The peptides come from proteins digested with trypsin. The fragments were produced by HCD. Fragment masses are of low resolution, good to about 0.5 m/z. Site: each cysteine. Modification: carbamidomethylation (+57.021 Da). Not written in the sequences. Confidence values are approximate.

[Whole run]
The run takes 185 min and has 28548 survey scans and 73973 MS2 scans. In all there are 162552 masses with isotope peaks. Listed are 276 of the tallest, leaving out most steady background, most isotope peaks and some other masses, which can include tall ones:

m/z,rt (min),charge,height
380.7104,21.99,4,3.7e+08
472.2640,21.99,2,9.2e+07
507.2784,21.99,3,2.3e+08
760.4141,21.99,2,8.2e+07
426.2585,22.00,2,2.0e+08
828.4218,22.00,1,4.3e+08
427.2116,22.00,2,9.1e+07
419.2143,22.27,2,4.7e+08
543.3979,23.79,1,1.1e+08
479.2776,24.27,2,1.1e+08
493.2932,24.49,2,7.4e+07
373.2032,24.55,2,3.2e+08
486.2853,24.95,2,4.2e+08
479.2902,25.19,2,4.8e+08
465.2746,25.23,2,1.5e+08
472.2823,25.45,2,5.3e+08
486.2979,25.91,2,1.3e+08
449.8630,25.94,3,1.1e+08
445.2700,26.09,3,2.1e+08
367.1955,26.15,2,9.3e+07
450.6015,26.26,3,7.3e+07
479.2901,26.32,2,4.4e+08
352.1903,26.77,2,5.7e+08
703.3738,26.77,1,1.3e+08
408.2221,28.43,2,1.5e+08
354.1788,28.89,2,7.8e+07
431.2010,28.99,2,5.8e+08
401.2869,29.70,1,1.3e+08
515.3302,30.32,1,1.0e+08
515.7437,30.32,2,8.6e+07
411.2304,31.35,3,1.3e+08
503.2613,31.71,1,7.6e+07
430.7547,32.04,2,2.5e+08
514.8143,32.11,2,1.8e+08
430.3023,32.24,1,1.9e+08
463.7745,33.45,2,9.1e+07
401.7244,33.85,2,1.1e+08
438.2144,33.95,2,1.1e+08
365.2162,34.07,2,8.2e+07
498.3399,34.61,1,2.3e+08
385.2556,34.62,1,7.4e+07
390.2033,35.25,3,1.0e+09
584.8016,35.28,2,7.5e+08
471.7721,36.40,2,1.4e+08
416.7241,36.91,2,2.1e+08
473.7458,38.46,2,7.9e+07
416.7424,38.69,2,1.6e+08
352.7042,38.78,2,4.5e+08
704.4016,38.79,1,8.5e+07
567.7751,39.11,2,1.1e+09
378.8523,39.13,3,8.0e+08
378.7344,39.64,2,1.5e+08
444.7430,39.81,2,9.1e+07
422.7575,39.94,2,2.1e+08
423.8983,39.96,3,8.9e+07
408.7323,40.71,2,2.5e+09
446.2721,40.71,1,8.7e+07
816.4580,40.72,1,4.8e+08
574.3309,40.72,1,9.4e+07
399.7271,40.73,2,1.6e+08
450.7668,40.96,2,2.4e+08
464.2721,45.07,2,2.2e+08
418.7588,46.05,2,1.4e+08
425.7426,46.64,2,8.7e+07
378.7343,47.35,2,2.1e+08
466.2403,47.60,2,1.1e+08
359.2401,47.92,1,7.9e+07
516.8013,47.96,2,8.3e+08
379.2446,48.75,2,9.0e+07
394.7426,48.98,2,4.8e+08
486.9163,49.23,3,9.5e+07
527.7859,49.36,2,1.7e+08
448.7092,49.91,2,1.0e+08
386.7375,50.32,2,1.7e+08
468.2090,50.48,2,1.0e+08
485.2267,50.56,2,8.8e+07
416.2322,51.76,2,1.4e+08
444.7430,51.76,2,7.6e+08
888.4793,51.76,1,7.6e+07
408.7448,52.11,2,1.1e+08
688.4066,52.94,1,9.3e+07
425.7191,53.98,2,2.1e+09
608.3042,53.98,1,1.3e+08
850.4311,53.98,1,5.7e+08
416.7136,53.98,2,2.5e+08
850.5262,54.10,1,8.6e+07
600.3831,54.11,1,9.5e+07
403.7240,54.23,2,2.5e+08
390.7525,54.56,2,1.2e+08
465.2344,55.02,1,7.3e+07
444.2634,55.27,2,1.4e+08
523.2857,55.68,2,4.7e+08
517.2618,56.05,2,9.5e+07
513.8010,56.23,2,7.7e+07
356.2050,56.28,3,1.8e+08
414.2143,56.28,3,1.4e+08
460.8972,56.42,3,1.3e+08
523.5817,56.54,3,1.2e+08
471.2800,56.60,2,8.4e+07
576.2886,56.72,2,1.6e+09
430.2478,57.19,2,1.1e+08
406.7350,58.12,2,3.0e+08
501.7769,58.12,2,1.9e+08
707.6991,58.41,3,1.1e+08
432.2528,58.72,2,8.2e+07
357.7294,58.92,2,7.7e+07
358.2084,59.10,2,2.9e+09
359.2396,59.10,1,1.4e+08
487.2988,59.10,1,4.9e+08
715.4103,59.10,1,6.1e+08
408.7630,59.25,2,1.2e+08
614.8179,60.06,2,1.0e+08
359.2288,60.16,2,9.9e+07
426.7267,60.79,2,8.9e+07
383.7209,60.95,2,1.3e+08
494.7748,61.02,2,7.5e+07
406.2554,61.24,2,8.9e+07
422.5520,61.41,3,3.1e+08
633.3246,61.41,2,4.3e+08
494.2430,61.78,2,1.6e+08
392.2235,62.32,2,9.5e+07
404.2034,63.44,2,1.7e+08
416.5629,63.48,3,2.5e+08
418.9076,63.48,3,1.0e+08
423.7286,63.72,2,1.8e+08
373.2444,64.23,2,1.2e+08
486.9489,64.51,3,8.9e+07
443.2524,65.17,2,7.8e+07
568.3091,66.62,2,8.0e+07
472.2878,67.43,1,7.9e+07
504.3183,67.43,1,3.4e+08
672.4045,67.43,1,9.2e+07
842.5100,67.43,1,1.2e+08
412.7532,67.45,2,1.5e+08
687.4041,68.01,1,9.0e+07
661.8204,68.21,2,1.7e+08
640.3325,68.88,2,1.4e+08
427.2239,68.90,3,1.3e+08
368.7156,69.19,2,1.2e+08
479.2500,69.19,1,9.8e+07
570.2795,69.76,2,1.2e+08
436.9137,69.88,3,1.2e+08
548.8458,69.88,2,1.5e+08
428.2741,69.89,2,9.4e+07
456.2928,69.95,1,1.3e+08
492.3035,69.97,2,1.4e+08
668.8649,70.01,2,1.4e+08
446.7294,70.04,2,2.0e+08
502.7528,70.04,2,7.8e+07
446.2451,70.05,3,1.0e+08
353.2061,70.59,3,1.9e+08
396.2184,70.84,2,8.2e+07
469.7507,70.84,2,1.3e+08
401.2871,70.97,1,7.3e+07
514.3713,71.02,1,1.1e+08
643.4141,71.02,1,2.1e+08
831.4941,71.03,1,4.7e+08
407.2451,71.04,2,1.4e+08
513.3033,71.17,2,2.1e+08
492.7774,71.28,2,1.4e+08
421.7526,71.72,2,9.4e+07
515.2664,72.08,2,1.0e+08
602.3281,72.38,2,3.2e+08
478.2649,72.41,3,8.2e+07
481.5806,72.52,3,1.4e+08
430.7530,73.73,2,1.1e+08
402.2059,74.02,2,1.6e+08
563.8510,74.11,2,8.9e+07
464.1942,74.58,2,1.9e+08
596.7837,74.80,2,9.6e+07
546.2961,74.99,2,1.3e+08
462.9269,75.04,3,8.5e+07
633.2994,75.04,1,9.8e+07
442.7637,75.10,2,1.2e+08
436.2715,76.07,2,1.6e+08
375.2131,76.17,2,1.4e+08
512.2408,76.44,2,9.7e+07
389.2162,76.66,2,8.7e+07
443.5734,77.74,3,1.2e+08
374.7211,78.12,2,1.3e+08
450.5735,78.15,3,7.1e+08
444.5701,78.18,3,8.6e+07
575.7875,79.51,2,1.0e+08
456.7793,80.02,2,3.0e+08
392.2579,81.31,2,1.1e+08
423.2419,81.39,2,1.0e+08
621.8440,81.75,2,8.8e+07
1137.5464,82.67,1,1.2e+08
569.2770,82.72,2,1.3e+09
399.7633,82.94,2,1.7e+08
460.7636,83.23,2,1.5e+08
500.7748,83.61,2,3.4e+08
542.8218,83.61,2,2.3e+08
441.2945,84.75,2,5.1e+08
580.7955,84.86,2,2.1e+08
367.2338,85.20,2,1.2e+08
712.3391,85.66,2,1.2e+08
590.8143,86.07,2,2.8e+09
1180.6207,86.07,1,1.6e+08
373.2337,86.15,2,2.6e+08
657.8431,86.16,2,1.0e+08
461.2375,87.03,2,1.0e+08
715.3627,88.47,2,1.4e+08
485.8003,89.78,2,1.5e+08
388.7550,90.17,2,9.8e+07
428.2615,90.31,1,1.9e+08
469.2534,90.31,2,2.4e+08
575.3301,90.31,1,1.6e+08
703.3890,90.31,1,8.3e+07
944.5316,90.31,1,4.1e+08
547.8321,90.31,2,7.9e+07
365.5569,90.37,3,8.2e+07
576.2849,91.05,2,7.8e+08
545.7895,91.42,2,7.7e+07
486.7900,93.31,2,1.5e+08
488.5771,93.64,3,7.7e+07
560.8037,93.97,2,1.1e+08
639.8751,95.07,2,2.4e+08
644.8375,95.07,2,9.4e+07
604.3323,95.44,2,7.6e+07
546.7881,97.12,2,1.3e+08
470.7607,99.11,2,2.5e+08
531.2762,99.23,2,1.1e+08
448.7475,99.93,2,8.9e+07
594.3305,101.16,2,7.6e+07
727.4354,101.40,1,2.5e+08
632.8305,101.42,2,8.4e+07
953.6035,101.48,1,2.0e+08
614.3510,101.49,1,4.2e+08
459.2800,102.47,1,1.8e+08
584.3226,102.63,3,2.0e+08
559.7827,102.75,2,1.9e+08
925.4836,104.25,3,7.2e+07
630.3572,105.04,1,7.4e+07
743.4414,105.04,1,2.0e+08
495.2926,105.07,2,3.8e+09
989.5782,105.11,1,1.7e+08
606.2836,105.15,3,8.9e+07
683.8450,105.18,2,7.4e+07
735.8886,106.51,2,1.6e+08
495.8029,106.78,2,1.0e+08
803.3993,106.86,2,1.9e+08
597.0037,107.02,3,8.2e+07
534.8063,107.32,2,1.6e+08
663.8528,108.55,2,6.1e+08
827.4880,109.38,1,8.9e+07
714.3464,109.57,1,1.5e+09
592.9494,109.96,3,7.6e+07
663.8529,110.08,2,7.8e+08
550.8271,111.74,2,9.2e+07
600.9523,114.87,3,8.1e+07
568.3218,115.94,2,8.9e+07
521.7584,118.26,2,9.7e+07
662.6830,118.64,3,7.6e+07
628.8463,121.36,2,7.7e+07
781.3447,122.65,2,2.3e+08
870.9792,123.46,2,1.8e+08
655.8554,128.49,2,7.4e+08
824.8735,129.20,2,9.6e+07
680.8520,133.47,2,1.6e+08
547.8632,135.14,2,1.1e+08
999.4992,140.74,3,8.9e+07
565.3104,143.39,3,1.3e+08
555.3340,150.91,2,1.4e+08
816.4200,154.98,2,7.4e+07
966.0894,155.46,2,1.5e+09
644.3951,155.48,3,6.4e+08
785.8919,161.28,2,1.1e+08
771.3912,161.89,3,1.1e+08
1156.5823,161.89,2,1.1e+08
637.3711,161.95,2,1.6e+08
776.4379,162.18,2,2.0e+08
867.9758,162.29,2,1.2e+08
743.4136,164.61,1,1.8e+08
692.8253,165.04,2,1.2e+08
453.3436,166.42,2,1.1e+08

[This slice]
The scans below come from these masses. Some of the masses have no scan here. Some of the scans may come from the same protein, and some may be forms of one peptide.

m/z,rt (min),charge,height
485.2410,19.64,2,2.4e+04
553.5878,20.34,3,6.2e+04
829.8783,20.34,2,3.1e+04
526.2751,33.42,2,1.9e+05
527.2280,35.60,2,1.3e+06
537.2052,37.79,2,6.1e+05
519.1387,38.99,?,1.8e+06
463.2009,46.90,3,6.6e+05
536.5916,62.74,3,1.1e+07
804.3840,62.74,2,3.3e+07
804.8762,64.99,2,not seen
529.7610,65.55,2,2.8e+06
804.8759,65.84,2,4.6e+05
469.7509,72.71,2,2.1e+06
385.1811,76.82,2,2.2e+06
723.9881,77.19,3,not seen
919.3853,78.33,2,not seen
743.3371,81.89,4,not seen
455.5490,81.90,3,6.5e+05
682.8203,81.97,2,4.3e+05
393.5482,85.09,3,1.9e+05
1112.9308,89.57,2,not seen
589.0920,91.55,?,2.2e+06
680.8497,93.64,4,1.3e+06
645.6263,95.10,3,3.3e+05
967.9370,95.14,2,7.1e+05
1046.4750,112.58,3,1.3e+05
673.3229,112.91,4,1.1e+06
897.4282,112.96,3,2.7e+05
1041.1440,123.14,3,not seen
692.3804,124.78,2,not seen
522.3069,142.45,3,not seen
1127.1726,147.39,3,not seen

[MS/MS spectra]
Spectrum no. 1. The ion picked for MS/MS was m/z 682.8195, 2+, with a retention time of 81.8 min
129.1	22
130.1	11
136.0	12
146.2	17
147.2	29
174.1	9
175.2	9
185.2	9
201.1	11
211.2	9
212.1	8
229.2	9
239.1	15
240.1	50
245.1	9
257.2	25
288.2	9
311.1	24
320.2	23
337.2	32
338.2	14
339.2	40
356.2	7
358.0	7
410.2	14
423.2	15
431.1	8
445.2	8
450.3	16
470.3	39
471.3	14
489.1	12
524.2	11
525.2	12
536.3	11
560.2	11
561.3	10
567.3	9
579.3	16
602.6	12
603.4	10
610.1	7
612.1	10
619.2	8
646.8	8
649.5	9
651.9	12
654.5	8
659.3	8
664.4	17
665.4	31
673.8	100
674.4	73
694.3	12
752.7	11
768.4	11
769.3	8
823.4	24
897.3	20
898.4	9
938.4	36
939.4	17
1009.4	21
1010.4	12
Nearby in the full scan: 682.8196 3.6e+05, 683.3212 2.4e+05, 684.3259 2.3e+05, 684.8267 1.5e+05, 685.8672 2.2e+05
Suggested sequence: QQVADEDEIW(+3.99)K
Estimated confidence: 0.90
Fragment assignments: 129.1 (y1-H2O); 147.2 (y1); 229.2 (a2); 239.1 (b2-H2O); 240.1 (b2-NH3); 257.2 (b2); 337.2 (y2); 339.2 (b3-NH3); 356.2 (b3); 410.2 (b4-NH3); 450.3 (y3); 524.2 (b5-H2O); 525.2 (b5-NH3); 579.3 (y4); 619.2 (y10^2+); 673.8 (precursor-H2O^2+); 694.3 (y5); 768.4 (b7-H2O); 823.4 (y6); 897.3 (b8-H2O); 938.4 (y7); 939.4 (y7 iso1); 1009.4 (y8); 1010.4 (y8 iso1)

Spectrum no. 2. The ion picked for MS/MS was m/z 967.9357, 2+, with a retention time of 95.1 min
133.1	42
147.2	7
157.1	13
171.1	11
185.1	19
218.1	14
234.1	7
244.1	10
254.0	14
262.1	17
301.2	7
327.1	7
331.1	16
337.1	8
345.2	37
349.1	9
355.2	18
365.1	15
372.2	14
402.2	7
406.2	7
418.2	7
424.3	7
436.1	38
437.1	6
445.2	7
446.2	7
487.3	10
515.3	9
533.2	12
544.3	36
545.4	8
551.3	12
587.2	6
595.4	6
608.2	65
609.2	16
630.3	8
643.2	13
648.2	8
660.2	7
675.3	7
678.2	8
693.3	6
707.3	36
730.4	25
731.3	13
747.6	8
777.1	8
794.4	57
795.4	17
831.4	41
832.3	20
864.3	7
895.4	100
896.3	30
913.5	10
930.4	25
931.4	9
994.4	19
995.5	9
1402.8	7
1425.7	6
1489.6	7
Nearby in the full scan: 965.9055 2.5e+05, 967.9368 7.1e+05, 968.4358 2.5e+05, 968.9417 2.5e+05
Suggested sequence: LACTSCTFVTSVGDAM(+15.99)AK
Estimated confidence: 0.99
Fragment assignments: 147.2 (y1); 157.1 (a2); 185.1 (b2); 218.1 (y2); 327.1 (b3-H2O); 345.2 (b3); 365.1 (y3); 436.1 (y4); 437.1 (y4 iso1); 446.2 (b4); 515.3 (b5-H2O); 533.2 (b5); 551.3 (y5); 608.2 (y6); 609.2 (y6 iso1); 675.3 (b6-H2O); 693.3 (b6); 707.3 (y7); 794.4 (y8); 795.4 (y8 iso1); 895.4 (y9); 896.3 (y9 iso1); 913.5 (a8); 994.4 (y10); 995.5 (y10 iso1); 1489.6 (y14)

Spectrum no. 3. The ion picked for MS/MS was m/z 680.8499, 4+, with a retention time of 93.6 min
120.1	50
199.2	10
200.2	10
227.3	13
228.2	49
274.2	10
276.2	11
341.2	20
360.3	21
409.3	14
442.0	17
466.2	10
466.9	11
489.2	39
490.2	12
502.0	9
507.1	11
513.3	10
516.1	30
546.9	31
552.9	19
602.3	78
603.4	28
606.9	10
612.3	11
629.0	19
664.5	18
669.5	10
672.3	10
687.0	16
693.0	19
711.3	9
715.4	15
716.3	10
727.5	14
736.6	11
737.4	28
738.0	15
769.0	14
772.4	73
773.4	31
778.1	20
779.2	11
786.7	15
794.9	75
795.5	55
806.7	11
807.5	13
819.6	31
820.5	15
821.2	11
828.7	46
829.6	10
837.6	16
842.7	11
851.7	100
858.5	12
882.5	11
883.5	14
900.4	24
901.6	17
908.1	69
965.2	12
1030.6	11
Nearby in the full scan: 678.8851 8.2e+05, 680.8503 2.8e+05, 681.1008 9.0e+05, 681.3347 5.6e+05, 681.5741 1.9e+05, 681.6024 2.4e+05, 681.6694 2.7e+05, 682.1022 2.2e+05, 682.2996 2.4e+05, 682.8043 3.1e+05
Suggested sequence: LLQHSHSQVPEAGSTTFQGIIEANR
Estimated confidence: 0.99
Fragment assignments: 120.1 (imm. F); 199.2 (a2); 360.3 (y3); 466.2 (b8^2+); 489.2 (y4); 490.2 (y4 iso1); 516.1 (b9^2+); 602.3 (y5); 603.4 (y5 iso1); 629.0 (b11^2+); 664.5 (b12^2+); 693.0 (b13^2+); 715.4 (y6); 727.5 (b14-H2O^2+); 736.6 (b14^2+); 772.4 (y7); 773.4 (y7 iso1); 837.6 (b16^2+); 882.5 (y8-H2O); 883.5 (y8-NH3); 900.4 (y8); 901.6 (y8 iso1); 1030.6 (b9)

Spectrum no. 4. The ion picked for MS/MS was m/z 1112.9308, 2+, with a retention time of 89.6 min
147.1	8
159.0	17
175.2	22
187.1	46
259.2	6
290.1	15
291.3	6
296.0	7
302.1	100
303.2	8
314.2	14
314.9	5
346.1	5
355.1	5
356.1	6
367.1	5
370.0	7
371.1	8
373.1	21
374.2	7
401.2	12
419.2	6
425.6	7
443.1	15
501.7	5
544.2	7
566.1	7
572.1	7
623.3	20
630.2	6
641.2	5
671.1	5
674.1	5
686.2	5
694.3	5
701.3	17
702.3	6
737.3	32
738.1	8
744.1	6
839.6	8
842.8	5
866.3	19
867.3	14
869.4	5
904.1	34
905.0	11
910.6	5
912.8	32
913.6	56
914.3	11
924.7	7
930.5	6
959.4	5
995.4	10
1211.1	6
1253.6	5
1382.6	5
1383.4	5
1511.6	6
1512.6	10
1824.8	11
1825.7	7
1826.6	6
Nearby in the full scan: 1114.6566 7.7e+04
Suggested sequence: GEDVPSEEEEEEENGFEDR
Estimated confidence: 0.99
Fragment assignments: 159.0 (a2); 175.2 (y1); 187.1 (b2); 290.1 (y2); 302.1 (b3); 373.1 (a4); 401.2 (b4); 419.2 (y3); 566.1 (y4); 623.3 (y5); 686.2 (a7); 737.3 (y6); 866.3 (y7); 904.1 (y15-H2O^2+); 912.8 (y15^2+); 995.4 (y8); 1253.6 (y10); 1382.6 (y11); 1383.4 (y11 iso1); 1511.6 (y12); 1824.8 (y15); 1825.7 (y15 iso1)

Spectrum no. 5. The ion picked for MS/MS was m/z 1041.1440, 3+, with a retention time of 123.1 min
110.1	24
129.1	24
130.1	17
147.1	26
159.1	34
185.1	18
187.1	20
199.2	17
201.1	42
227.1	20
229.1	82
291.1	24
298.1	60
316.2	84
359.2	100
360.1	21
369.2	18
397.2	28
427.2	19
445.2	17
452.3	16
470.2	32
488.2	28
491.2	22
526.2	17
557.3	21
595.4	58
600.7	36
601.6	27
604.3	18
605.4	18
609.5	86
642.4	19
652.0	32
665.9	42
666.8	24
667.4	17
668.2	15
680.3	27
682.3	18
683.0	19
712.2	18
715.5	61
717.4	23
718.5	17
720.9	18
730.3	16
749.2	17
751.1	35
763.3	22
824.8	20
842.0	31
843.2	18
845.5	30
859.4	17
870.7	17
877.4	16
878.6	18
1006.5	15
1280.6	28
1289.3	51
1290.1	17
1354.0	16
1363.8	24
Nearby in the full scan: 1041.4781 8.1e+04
Suggested sequence: VESVEPSENEASKELEPEMEFEIEPDK selected as M+1
Estimated confidence: 0.90
Fragment assignments: 129.1 (y1-H2O); 147.1 (y1); 201.1 (a2); 229.1 (b2); 298.1 (b3-H2O); 316.2 (b3); 359.2 (y3); 360.1 (y3 iso1); 397.2 (b4-H2O); 470.2 (y4-H2O); 488.2 (y4); 526.2 (b5-H2O); 717.4 (y18^3+); 730.3 (y6); 870.7 (b16-H2O^2+); 877.4 (y7); 1006.5 (y8); 1289.3 (y22^2+); 1354.0 (y23^2+)

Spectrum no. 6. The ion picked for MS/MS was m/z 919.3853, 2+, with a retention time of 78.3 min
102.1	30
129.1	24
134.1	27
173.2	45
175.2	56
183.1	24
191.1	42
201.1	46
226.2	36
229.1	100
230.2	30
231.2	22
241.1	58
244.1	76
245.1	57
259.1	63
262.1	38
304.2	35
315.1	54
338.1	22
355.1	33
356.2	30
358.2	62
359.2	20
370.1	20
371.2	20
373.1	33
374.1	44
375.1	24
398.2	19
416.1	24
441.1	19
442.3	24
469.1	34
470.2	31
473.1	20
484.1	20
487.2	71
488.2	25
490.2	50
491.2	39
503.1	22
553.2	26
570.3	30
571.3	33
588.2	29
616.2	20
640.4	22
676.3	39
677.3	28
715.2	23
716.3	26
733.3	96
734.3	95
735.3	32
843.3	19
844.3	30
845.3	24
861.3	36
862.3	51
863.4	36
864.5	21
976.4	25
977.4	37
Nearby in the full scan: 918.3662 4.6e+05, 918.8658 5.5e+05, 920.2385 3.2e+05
Suggested sequence: TAENATSGETLEENEAGD
Estimated confidence: 0.90
Fragment assignments: 134.1 (y1); 173.2 (b2); 191.1 (y2); 262.1 (y3); 398.2 (b4-H2O); 416.1 (b4); 469.1 (b5-H2O); 487.2 (b5); 488.2 (b5 iso1); 570.3 (b6-H2O); 571.3 (b6-NH3); 588.2 (b6); 616.2 (y6-H2O); 715.2 (b8-NH3); 843.3 (b9-H2O); 844.3 (b9-NH3); 861.3 (b9); 977.4 (y9)

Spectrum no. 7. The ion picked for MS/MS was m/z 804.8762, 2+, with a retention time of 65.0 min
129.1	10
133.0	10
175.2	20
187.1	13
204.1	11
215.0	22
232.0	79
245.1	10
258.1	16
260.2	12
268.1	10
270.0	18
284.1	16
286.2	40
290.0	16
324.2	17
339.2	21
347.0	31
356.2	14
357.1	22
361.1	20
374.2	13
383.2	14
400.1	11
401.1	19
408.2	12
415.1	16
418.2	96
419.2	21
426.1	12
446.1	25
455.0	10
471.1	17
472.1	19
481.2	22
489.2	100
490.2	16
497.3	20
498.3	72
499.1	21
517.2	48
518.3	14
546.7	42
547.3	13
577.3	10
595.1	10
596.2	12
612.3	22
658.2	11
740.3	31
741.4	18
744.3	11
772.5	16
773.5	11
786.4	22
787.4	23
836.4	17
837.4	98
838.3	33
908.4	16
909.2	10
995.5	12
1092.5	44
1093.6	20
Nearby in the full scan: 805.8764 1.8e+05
Suggested sequence: ACEGVPSAPQNPPQ(+0.98)R
Estimated confidence: 0.85
Lower-ranked matches: ACEGVPSAPQN(+0.98)PPQR - 0.05
The peaks do not settle the modification site.
Fragment assignments under the best match: 175.2 (y1); 204.1 (a2); 232.0 (b2); 286.2 (y2-H2O); 361.1 (b3); 383.2 (y3-H2O); 400.1 (b4-H2O); 401.1 (y3); 418.2 (b4); 419.2 (b4 iso1); 481.2 (y4-NH3); 489.2 (a5 or y9-H2O^2+); 498.3 (y4); 517.2 (b5); 518.3 (b5 iso1); 546.7 (y10^2+); 596.2 (b6-H2O); 612.3 (y5); 740.3 (y6); 741.4 (y6 iso1); 744.3 (a8); 837.4 (y7); 838.3 (y7 iso1); 908.4 (y8); 909.2 (y8 iso1); 995.5 (y9); 1092.5 (y10); 1093.6 (y10 iso1)

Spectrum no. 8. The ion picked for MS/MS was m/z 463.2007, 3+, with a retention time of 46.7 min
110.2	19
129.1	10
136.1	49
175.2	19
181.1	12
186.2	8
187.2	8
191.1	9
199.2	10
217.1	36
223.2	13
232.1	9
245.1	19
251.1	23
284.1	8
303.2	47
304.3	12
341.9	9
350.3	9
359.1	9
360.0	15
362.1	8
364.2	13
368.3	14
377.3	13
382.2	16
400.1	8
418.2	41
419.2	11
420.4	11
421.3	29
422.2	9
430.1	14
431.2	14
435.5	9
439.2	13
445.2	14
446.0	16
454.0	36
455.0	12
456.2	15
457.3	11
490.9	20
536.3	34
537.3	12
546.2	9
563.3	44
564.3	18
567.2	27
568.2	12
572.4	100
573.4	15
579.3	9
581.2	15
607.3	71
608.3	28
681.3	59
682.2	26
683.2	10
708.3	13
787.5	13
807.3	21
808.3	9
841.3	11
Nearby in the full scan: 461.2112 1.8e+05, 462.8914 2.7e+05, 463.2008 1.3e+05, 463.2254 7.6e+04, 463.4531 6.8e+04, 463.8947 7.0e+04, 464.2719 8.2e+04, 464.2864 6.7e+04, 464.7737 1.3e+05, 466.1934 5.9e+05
Suggested sequence: DEYRQDYDAGR
Estimated confidence: 0.98
Fragment assignments: 136.1 (imm. Y); 175.2 (y1); 217.1 (a2); 232.1 (y2); 245.1 (b2); 303.2 (y3); 418.2 (y4); 419.2 (y4 iso1); 490.9 (y8^2+); 536.3 (a4); 546.2 (b4-H2O); 572.4 (y9^2+); 581.2 (y5); 607.3 (b10^2+); 807.3 (b6); 808.3 (b6 iso1)

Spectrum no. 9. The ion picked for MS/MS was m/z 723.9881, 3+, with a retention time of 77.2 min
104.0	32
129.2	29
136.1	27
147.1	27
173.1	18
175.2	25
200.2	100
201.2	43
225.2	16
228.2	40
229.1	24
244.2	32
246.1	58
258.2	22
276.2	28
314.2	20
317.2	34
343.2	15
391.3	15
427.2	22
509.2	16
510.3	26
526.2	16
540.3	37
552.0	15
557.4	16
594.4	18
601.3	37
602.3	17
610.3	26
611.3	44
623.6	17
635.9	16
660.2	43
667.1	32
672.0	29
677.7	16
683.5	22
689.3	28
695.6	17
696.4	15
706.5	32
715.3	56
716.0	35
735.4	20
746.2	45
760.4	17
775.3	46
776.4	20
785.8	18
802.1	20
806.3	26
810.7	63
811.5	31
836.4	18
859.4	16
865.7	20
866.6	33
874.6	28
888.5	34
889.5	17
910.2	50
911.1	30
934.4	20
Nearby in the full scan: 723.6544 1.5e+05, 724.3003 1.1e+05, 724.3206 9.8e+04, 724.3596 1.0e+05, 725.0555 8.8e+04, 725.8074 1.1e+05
Suggested sequence: GGGGESRSSGAASSAPGGGDGAEYK selected as M+1
Estimated confidence: 0.45
Lower-ranked matches: none of these - 0.55
Fragment assignments: 129.2 (y1-H2O); 136.1 (imm. Y); 147.1 (y1); 427.2 (b6-H2O or y9^2+); 510.3 (y4); 601.3 (b7); 602.3 (b7 iso1); 610.3 (b15^2+); 716.0 (b18^2+); 735.4 (b19-H2O^2+); 775.3 (b9); 776.4 (b9 iso1); 802.1 (b20^2+); 836.4 (y9-NH3); 865.7 (b22^2+)

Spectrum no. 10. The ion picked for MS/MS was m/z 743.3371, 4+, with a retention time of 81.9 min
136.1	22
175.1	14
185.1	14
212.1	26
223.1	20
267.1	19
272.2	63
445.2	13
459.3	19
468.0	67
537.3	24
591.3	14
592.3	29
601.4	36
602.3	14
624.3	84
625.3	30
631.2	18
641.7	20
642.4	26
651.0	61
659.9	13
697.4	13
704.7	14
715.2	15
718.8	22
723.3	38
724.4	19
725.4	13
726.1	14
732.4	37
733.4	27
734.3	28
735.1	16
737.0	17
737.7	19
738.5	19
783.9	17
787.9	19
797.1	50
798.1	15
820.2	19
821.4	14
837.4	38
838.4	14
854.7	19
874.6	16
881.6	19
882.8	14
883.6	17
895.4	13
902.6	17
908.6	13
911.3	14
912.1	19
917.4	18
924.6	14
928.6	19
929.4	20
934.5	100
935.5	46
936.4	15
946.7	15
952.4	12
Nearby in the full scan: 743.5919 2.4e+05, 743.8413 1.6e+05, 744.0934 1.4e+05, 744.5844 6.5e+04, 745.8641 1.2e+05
Suggested sequence: EHANDQQHIQVYEN(+0.98)GGSQPNVSSQFR
Estimated confidence: 0.80
Lower-ranked matches: EHANDQQHIQVYENGGSQPN(+0.98)VSSQFR - 0.05; none of these - 0.15
The peaks do not settle the modification site.
Fragment assignments under the best match: 136.1 (imm. Y); 175.1 (y1); 267.1 (b2); 468.0 (y8^2+); 537.3 (y4); 601.4 (b10^2+); 624.3 (y5); 625.3 (y5 iso1); 651.0 (b11^2+); 723.3 (y6); 724.4 (y6 iso1); 732.4 (b12^2+); 797.1 (b13^2+); 837.4 (y7); 838.4 (y7 iso1); 854.7 (b14^2+); 917.4 (y8-NH3); 934.5 (y8); 935.5 (y8 iso1)

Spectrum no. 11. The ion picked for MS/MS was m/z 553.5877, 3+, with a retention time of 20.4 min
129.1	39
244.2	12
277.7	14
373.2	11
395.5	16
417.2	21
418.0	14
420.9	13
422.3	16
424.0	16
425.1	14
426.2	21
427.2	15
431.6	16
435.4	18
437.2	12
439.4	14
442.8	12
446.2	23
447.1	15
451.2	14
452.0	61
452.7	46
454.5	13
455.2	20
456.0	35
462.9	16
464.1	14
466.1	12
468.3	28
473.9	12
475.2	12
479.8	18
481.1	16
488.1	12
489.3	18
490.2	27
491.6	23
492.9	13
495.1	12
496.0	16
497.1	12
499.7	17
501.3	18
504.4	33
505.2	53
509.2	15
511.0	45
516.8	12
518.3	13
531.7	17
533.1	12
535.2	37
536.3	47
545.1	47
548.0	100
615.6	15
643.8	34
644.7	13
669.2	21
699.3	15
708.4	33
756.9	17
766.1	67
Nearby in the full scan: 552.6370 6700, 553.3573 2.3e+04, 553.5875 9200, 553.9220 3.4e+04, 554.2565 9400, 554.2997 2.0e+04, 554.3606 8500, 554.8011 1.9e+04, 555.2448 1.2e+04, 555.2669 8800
Suggested sequence: KDEGGGGSSSQDHGGRK
Estimated confidence: 0.99
Fragment assignments: 129.1 (y1-H2O); 244.2 (b2 or b5^2+); 373.2 (b3); 417.2 (y4); 431.6 (b10^2+); 442.8 (y8^2+); 496.0 (b11^2+); 511.0 (y16^3+); 536.3 (y5-H2O); 548.0 (precursor-H2O^3+); 615.6 (y13^2+); 643.8 (y14^2+); 669.2 (y6); 708.4 (y15^2+); 756.9 (b16^2+ or y16-H2O^2+); 766.1 (y16^2+)

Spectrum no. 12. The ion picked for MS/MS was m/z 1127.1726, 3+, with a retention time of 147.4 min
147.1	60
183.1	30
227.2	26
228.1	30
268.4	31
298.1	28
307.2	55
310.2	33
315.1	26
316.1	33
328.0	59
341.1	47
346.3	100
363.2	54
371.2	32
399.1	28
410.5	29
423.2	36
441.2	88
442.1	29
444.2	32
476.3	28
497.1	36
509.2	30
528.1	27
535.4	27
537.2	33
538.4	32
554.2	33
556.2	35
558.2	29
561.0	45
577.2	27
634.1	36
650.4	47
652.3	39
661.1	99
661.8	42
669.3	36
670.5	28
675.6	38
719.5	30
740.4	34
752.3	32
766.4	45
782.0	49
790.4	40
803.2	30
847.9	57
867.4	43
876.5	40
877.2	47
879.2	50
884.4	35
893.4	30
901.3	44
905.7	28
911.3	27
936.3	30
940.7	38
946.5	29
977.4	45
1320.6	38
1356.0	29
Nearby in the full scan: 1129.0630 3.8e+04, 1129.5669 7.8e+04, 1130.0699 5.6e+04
Suggested sequence: EDTIPIPSLTSCTETSDPLPTNENDDDICK selected as M+2
Estimated confidence: 0.90
Fragment assignments: 147.1 (y1); 227.2 (b2-H2O); 228.1 (b2-NH3); 268.4 (y4^2+); 307.2 (y2); 346.3 (b3); 535.4 (y4); 556.2 (b5); 650.4 (y5); 669.3 (b6); 766.4 (b7); 879.2 (y7); 1320.6 (y11)

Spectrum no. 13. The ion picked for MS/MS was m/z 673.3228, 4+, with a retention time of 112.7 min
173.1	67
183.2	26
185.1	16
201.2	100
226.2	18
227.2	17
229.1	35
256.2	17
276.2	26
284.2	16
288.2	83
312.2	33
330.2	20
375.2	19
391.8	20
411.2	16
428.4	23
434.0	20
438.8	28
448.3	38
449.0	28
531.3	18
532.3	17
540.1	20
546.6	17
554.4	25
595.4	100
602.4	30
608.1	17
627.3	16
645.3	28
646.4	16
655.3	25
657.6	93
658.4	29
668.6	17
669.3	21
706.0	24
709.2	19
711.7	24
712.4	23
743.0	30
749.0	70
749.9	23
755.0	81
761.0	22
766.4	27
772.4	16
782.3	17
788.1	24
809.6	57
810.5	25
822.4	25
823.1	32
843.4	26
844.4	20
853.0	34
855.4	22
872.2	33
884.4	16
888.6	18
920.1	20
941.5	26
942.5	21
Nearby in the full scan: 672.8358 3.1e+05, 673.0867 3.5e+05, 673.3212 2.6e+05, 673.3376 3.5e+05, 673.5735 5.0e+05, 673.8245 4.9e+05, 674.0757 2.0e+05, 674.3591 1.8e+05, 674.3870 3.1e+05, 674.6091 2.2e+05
Suggested sequence: EVTVEENNASPHFEPDLHIEDLR
Estimated confidence: 0.99
Fragment assignments: 201.2 (a2); 229.1 (b2); 288.2 (y2); 312.2 (b3-H2O); 330.2 (b3); 411.2 (b4-H2O); 448.3 (y7^2+); 540.1 (y13^3+ or b5-H2O); 554.4 (y9^2+); 627.3 (y5-H2O); 645.3 (y5); 755.0 (y19^3+); 761.0 (y12^2+); 782.3 (y6); 809.6 (y13^2+); 853.0 (y14^2+); 888.6 (y15^2+)

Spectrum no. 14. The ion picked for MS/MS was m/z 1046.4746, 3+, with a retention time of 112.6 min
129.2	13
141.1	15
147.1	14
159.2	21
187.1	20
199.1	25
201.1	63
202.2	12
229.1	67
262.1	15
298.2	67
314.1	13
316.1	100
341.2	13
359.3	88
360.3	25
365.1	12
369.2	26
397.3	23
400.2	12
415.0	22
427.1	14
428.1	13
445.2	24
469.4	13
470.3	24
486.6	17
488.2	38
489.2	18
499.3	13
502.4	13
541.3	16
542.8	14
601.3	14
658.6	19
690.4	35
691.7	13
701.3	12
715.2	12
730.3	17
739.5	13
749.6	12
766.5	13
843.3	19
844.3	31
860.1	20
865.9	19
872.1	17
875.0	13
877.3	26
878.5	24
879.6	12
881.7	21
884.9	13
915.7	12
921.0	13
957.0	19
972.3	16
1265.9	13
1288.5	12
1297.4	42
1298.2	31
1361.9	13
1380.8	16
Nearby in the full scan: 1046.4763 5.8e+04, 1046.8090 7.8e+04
Suggested sequence: VESVEPSENEASKELEPEM(+15.99)EFEIEPDK selected as M+1
Estimated confidence: 0.90
Fragment assignments: 147.1 (y1); 201.1 (a2); 229.1 (b2); 262.1 (y2); 298.2 (b3-H2O); 316.1 (b3); 341.2 (y3-H2O); 359.3 (y3); 360.3 (y3 iso1); 488.2 (y4); 601.3 (y5); 690.4 (y11^2+); 730.3 (y6); 749.6 (b14-H2O^2+); 877.3 (y7); 1297.4 (y22^2+); 1361.9 (y23^2+); 1380.8 (b24-H2O^2+)

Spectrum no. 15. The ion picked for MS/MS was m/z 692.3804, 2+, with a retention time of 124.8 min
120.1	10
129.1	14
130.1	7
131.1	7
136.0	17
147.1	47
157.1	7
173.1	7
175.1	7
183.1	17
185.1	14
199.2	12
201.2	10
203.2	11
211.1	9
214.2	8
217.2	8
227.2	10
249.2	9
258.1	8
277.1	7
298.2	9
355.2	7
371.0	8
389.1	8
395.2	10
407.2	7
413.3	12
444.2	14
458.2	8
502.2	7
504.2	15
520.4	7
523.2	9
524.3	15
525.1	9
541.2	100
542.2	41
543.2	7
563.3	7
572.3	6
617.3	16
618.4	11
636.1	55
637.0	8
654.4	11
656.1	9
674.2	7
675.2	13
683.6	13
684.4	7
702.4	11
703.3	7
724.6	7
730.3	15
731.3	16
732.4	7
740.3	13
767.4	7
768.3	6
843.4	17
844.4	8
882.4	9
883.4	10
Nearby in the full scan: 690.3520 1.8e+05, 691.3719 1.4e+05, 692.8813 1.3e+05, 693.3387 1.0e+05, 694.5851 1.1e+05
Suggested sequence: LPSGFDLIPPAEK
Estimated confidence: 0.99
Fragment assignments: 120.1 (imm. F); 129.1 (y1-H2O); 147.1 (y1); 183.1 (a2); 211.1 (b2); 258.1 (y2-H2O); 298.2 (b3); 355.2 (b4); 444.2 (y4); 502.2 (b5); 541.2 (y5); 542.2 (y5 iso1); 617.3 (b6); 636.1 (y12^2+); 654.4 (y6); 683.6 (precursor-H2O^2+); 702.4 (a7); 730.3 (b7); 767.4 (y7); 843.4 (b8); 844.4 (b8 iso1); 882.4 (y8)

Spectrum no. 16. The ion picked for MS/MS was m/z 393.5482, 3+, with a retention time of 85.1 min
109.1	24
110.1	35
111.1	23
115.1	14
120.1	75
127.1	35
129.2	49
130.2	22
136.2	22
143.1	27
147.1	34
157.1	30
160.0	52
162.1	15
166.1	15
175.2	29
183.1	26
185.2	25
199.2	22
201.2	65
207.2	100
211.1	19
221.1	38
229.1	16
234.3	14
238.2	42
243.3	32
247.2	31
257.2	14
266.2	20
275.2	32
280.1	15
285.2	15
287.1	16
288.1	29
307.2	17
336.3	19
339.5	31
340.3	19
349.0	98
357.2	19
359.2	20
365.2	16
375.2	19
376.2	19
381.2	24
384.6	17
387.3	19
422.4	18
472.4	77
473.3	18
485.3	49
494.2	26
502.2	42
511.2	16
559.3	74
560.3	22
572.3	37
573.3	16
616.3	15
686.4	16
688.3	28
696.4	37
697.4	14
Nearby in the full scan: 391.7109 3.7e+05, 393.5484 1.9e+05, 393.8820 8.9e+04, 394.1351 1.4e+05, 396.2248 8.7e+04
Suggested sequence: SFTFHSALIR
Estimated confidence: 0.99
Fragment assignments: 110.1 (imm. H); 120.1 (imm. F); 157.1 (y1-H2O); 175.2 (y1); 207.2 (a2); 280.1 (y5^2+); 288.1 (y2); 336.3 (b3); 349.0 (y6^2+); 422.4 (y7^2+); 472.4 (y4); 473.3 (y4 iso1); 559.3 (y5); 560.3 (y5 iso1); 696.4 (y6); 697.4 (y6 iso1)

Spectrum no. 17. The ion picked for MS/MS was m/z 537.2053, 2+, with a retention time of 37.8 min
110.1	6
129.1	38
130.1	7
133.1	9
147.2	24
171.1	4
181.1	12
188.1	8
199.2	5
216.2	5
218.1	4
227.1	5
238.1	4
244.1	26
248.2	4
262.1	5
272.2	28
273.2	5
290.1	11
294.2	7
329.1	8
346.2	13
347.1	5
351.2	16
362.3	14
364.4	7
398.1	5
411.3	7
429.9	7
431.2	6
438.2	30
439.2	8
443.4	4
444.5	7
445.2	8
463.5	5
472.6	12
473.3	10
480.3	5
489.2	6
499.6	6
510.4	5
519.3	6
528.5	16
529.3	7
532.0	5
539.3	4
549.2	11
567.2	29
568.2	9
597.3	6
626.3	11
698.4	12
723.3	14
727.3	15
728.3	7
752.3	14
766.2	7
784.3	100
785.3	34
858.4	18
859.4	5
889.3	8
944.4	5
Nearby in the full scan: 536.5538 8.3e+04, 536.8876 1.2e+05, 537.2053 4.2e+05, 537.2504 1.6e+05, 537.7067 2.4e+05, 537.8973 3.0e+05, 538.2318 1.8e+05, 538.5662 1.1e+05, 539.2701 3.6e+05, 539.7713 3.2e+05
Suggested sequence: ECGCESGFK
Estimated confidence: 0.99
Fragment assignments: 129.1 (y1-H2O); 147.2 (y1); 262.1 (a2); 272.2 (b2-H2O); 290.1 (b2); 294.2 (y2); 329.1 (b3-H2O); 347.1 (b3); 351.2 (y3); 364.4 (y6^2+); 438.2 (y4); 439.2 (y4 iso1); 472.6 (y8^2+); 489.2 (b4-H2O); 528.5 (precursor-H2O^2+); 549.2 (y5-H2O); 567.2 (y5); 568.2 (y5 iso1); 723.3 (b6); 727.3 (y6); 728.3 (y6 iso1); 752.3 (a7); 766.2 (y7-H2O); 784.3 (y7); 785.3 (y7 iso1); 944.4 (y8)

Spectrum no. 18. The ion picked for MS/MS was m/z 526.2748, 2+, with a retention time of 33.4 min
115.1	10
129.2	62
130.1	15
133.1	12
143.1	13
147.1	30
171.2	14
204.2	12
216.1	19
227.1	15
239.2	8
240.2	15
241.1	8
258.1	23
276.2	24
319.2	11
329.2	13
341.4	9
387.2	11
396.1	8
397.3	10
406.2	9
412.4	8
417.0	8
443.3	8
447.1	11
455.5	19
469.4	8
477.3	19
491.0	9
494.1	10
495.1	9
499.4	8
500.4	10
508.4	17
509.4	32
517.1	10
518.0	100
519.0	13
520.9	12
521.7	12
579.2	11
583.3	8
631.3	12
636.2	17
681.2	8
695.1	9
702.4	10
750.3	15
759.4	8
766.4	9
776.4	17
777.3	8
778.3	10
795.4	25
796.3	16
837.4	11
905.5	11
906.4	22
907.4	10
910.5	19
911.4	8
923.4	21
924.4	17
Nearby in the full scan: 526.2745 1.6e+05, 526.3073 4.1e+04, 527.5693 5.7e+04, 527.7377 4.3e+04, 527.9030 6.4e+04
Suggested sequence: KQNYLEEK
Estimated confidence: 0.99
Fragment assignments: 129.2 (y1-H2O); 147.1 (y1); 239.2 (b2-H2O); 240.2 (b2-NH3); 258.1 (y2-H2O); 276.2 (y2); 341.4 (y5^2+); 759.4 (b6-NH3); 776.4 (b6); 777.3 (b6 iso1); 778.3 (y6-NH3); 795.4 (y6); 796.3 (y6 iso1); 905.5 (b7); 906.4 (y7-NH3); 907.4 (y7-NH3 iso1); 923.4 (y7)

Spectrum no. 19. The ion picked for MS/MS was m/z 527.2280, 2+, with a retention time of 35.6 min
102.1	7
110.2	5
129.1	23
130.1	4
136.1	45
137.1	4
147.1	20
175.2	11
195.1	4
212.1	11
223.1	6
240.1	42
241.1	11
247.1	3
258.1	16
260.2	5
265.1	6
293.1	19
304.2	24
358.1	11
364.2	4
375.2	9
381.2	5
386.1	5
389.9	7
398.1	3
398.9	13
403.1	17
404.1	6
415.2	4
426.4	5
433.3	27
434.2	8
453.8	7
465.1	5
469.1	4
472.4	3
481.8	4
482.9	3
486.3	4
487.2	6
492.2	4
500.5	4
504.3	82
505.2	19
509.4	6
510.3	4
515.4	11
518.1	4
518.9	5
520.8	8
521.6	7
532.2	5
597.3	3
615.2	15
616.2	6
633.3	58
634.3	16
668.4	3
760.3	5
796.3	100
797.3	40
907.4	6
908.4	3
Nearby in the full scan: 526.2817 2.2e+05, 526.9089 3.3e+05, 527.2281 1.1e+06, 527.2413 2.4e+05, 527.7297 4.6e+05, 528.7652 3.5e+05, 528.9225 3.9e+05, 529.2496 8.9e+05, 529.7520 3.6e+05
Suggested sequence: EQYEAEER
Estimated confidence: 0.99
Fragment assignments: 102.1 (a1); 136.1 (imm. Y); 175.2 (y1); 240.1 (b2-H2O); 258.1 (b2); 304.2 (y2); 398.9 (y6^2+); 403.1 (b3-H2O); 415.2 (y3-H2O); 433.3 (y3); 434.2 (y3 iso1); 486.3 (y4-H2O); 487.2 (y4-NH3); 504.3 (y4); 505.2 (y4 iso1); 532.2 (b4-H2O); 615.2 (y5-H2O); 633.3 (y5); 634.3 (y5 iso1); 796.3 (y6); 797.3 (y6 iso1); 907.4 (y7-NH3); 908.4 (y7-NH3 iso1)

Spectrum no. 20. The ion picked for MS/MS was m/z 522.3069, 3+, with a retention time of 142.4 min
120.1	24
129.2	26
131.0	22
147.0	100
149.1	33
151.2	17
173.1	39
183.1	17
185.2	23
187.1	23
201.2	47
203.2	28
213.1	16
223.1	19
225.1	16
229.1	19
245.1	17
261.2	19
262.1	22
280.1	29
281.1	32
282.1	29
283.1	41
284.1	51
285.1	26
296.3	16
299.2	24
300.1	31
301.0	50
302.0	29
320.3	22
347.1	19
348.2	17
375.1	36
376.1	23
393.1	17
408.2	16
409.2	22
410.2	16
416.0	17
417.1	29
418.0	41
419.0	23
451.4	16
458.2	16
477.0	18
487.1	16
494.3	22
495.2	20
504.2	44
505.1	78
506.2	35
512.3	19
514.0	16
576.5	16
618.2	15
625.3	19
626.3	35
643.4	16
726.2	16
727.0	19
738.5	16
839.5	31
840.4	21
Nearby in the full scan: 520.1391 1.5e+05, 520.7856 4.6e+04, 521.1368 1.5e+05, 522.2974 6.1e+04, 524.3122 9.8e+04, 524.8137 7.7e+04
Suggested sequence: ISIVEALTLLNNHK
Estimated confidence: 0.99
Fragment assignments: 147.0 (y1); 173.1 (a2); 183.1 (b2-H2O); 201.2 (b2); 284.1 (y2); 296.3 (b3-H2O); 418.0 (y11^3+); 477.0 (y8^2+); 494.3 (y4-H2O); 512.3 (y4); 625.3 (y5); 626.3 (y11^2+); 738.5 (y6); 839.5 (y7); 840.4 (y7 iso1)

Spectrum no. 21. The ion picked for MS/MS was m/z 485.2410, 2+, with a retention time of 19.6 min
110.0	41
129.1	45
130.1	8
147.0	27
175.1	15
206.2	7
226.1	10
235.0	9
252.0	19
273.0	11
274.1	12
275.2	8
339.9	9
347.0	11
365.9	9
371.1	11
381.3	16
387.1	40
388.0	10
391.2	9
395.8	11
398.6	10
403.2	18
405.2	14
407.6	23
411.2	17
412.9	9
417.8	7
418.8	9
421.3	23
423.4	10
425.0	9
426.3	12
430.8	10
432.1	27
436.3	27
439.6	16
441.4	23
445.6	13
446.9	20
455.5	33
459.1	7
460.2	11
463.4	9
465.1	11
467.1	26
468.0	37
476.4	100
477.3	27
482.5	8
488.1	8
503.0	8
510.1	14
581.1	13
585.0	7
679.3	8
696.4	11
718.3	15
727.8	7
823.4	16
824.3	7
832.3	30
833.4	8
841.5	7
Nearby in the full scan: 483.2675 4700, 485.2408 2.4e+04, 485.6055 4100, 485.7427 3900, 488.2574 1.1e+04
Suggested sequence: HNEEANKK
Estimated confidence: 0.99
Fragment assignments: 129.1 (y1-H2O); 147.0 (y1); 235.0 (b2-NH3); 252.0 (b2); 371.1 (y3-H2O); 460.2 (y4); 476.4 (precursor-H2O^2+); 510.1 (b4); 581.1 (b5); 718.3 (y6); 823.4 (b7); 824.3 (b7 iso1); 832.3 (y7); 833.4 (y7 iso1)

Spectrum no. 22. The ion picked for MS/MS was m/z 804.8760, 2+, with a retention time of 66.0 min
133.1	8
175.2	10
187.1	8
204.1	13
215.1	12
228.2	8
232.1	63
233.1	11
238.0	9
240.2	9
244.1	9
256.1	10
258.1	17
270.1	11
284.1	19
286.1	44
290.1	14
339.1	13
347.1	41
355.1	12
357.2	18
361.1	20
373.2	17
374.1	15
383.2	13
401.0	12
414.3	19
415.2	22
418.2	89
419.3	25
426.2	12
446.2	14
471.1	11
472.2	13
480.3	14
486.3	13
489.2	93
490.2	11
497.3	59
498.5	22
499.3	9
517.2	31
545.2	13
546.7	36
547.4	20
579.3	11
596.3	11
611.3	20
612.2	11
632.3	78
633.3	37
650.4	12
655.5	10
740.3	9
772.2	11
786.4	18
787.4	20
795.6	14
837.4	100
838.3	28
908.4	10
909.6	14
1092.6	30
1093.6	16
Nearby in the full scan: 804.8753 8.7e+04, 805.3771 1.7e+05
Same precursor as scan 7. A modification may sit on another residue here, which would move the fragments between the two sites. Recurring here: that scan's b4, b5, y1, y6, y7, y8, y10 and y10^2+.
Suggested sequence: ACEGVPSAPQN(+0.98)PPQR
Estimated confidence: 0.65
Lower-ranked matches: ACEGVPSAPQ(+0.98)NPPQR - 0.30
The peaks do not settle the modification site.
Fragment assignments under the best match: 175.2 (y1); 204.1 (a2); 232.1 (b2); 286.1 (y2-NH3); 361.1 (b3); 383.2 (y3-NH3); 418.2 (b4); 480.3 (y4-NH3); 489.2 (a5); 497.3 (y4); 517.2 (b5); 546.7 (y10^2+); 596.3 (b6-H2O or y11^2+); 740.3 (y6); 772.2 (b8); 837.4 (y7); 838.3 (y7 iso1); 908.4 (y8); 1092.6 (y10); 1093.6 (y10 iso1)

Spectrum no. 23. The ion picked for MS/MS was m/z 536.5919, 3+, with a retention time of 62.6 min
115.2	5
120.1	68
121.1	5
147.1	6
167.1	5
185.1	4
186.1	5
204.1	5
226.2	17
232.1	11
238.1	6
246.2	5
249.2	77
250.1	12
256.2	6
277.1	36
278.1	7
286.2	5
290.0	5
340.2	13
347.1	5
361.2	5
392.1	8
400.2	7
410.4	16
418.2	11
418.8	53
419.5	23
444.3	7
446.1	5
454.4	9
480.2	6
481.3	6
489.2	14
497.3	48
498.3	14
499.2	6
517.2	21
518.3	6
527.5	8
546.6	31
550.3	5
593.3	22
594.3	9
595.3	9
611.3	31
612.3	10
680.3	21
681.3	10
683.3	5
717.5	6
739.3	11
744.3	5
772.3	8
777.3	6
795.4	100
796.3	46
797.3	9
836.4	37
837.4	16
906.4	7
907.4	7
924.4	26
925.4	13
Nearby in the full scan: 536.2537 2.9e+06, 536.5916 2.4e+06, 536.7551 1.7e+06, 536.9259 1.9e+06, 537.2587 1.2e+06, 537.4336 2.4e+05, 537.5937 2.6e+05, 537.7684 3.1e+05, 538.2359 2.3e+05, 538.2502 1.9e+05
Relative to scan 7, this peptide measures about 0.98 Da lighter. The peaks in common include scan 7's b2, b3, b4, b5 and y10^2+.
Suggested sequence: ACEGVPSAPQNPPQR
Estimated confidence: 0.99
Fragment assignments: 204.1 (a2); 232.1 (b2); 249.2 (y4^2+); 286.2 (y2-NH3); 361.2 (b3); 400.2 (y3); 418.2 (b4); 418.8 (y7^2+); 454.4 (y8^2+); 489.2 (a5 or y9-NH3^2+); 497.3 (y4); 498.3 (y4 iso1); 517.2 (b5); 518.3 (b5 iso1); 546.6 (y10^2+); 593.3 (y5-H2O); 611.3 (y5); 612.3 (y5 iso1); 680.3 (y13-NH3^2+ or y13-H2O^2+); 683.3 (b7-H2O); 717.5 (b14^2+); 739.3 (y6); 772.3 (b8); 836.4 (y7); 837.4 (y7 iso1); 907.4 (y8)

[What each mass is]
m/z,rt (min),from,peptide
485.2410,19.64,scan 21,HNEEANKK
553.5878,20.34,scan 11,KDEGGGGSSSQDHGGRK
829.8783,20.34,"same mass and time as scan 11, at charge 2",KDEGGGGSSSQDHGGRK
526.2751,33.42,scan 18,KQNYLEEK
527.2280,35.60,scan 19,EQYEAEER
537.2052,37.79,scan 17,ECGCESGFK
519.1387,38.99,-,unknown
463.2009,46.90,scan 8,DEYRQDYDAGR
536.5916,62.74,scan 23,ACEGVPSAPQNPPQR
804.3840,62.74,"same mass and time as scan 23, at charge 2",ACEGVPSAPQNPPQR
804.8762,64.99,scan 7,ACEGVPSAPQNPPQ(+0.98)R (site uncertain)
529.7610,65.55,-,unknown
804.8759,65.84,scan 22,ACEGVPSAPQN(+0.98)PPQR (site uncertain)
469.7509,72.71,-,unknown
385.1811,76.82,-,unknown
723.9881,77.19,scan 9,GGGGESRSSGAASSAPGGGDGAEYK selected as M+1 (only a guess)
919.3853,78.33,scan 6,TAENATSGETLEENEAGD
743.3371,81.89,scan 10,EHANDQQHIQVYEN(+0.98)GGSQPNVSSQFR (site uncertain)
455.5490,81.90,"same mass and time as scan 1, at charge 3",QQVADEDEIW(+3.99)K
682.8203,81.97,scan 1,QQVADEDEIW(+3.99)K
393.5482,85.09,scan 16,SFTFHSALIR
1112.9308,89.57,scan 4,GEDVPSEEEEEEENGFEDR
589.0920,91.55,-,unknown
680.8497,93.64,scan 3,LLQHSHSQVPEAGSTTFQGIIEANR
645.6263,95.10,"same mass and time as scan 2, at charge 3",LACTSCTFVTSVGDAM(+15.99)AK
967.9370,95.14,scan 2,LACTSCTFVTSVGDAM(+15.99)AK
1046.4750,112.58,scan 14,VESVEPSENEASKELEPEM(+15.99)EFEIEPDK selected as M+1
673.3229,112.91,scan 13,EVTVEENNASPHFEPDLHIEDLR
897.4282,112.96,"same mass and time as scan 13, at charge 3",EVTVEENNASPHFEPDLHIEDLR
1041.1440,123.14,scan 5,VESVEPSENEASKELEPEMEFEIEPDK selected as M+1
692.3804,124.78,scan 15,LPSGFDLIPPAEK
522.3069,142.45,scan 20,ISIVEALTLLNNHK
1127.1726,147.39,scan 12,EDTIPIPSLTSCTETSDPLPTNENDDDICK selected as M+2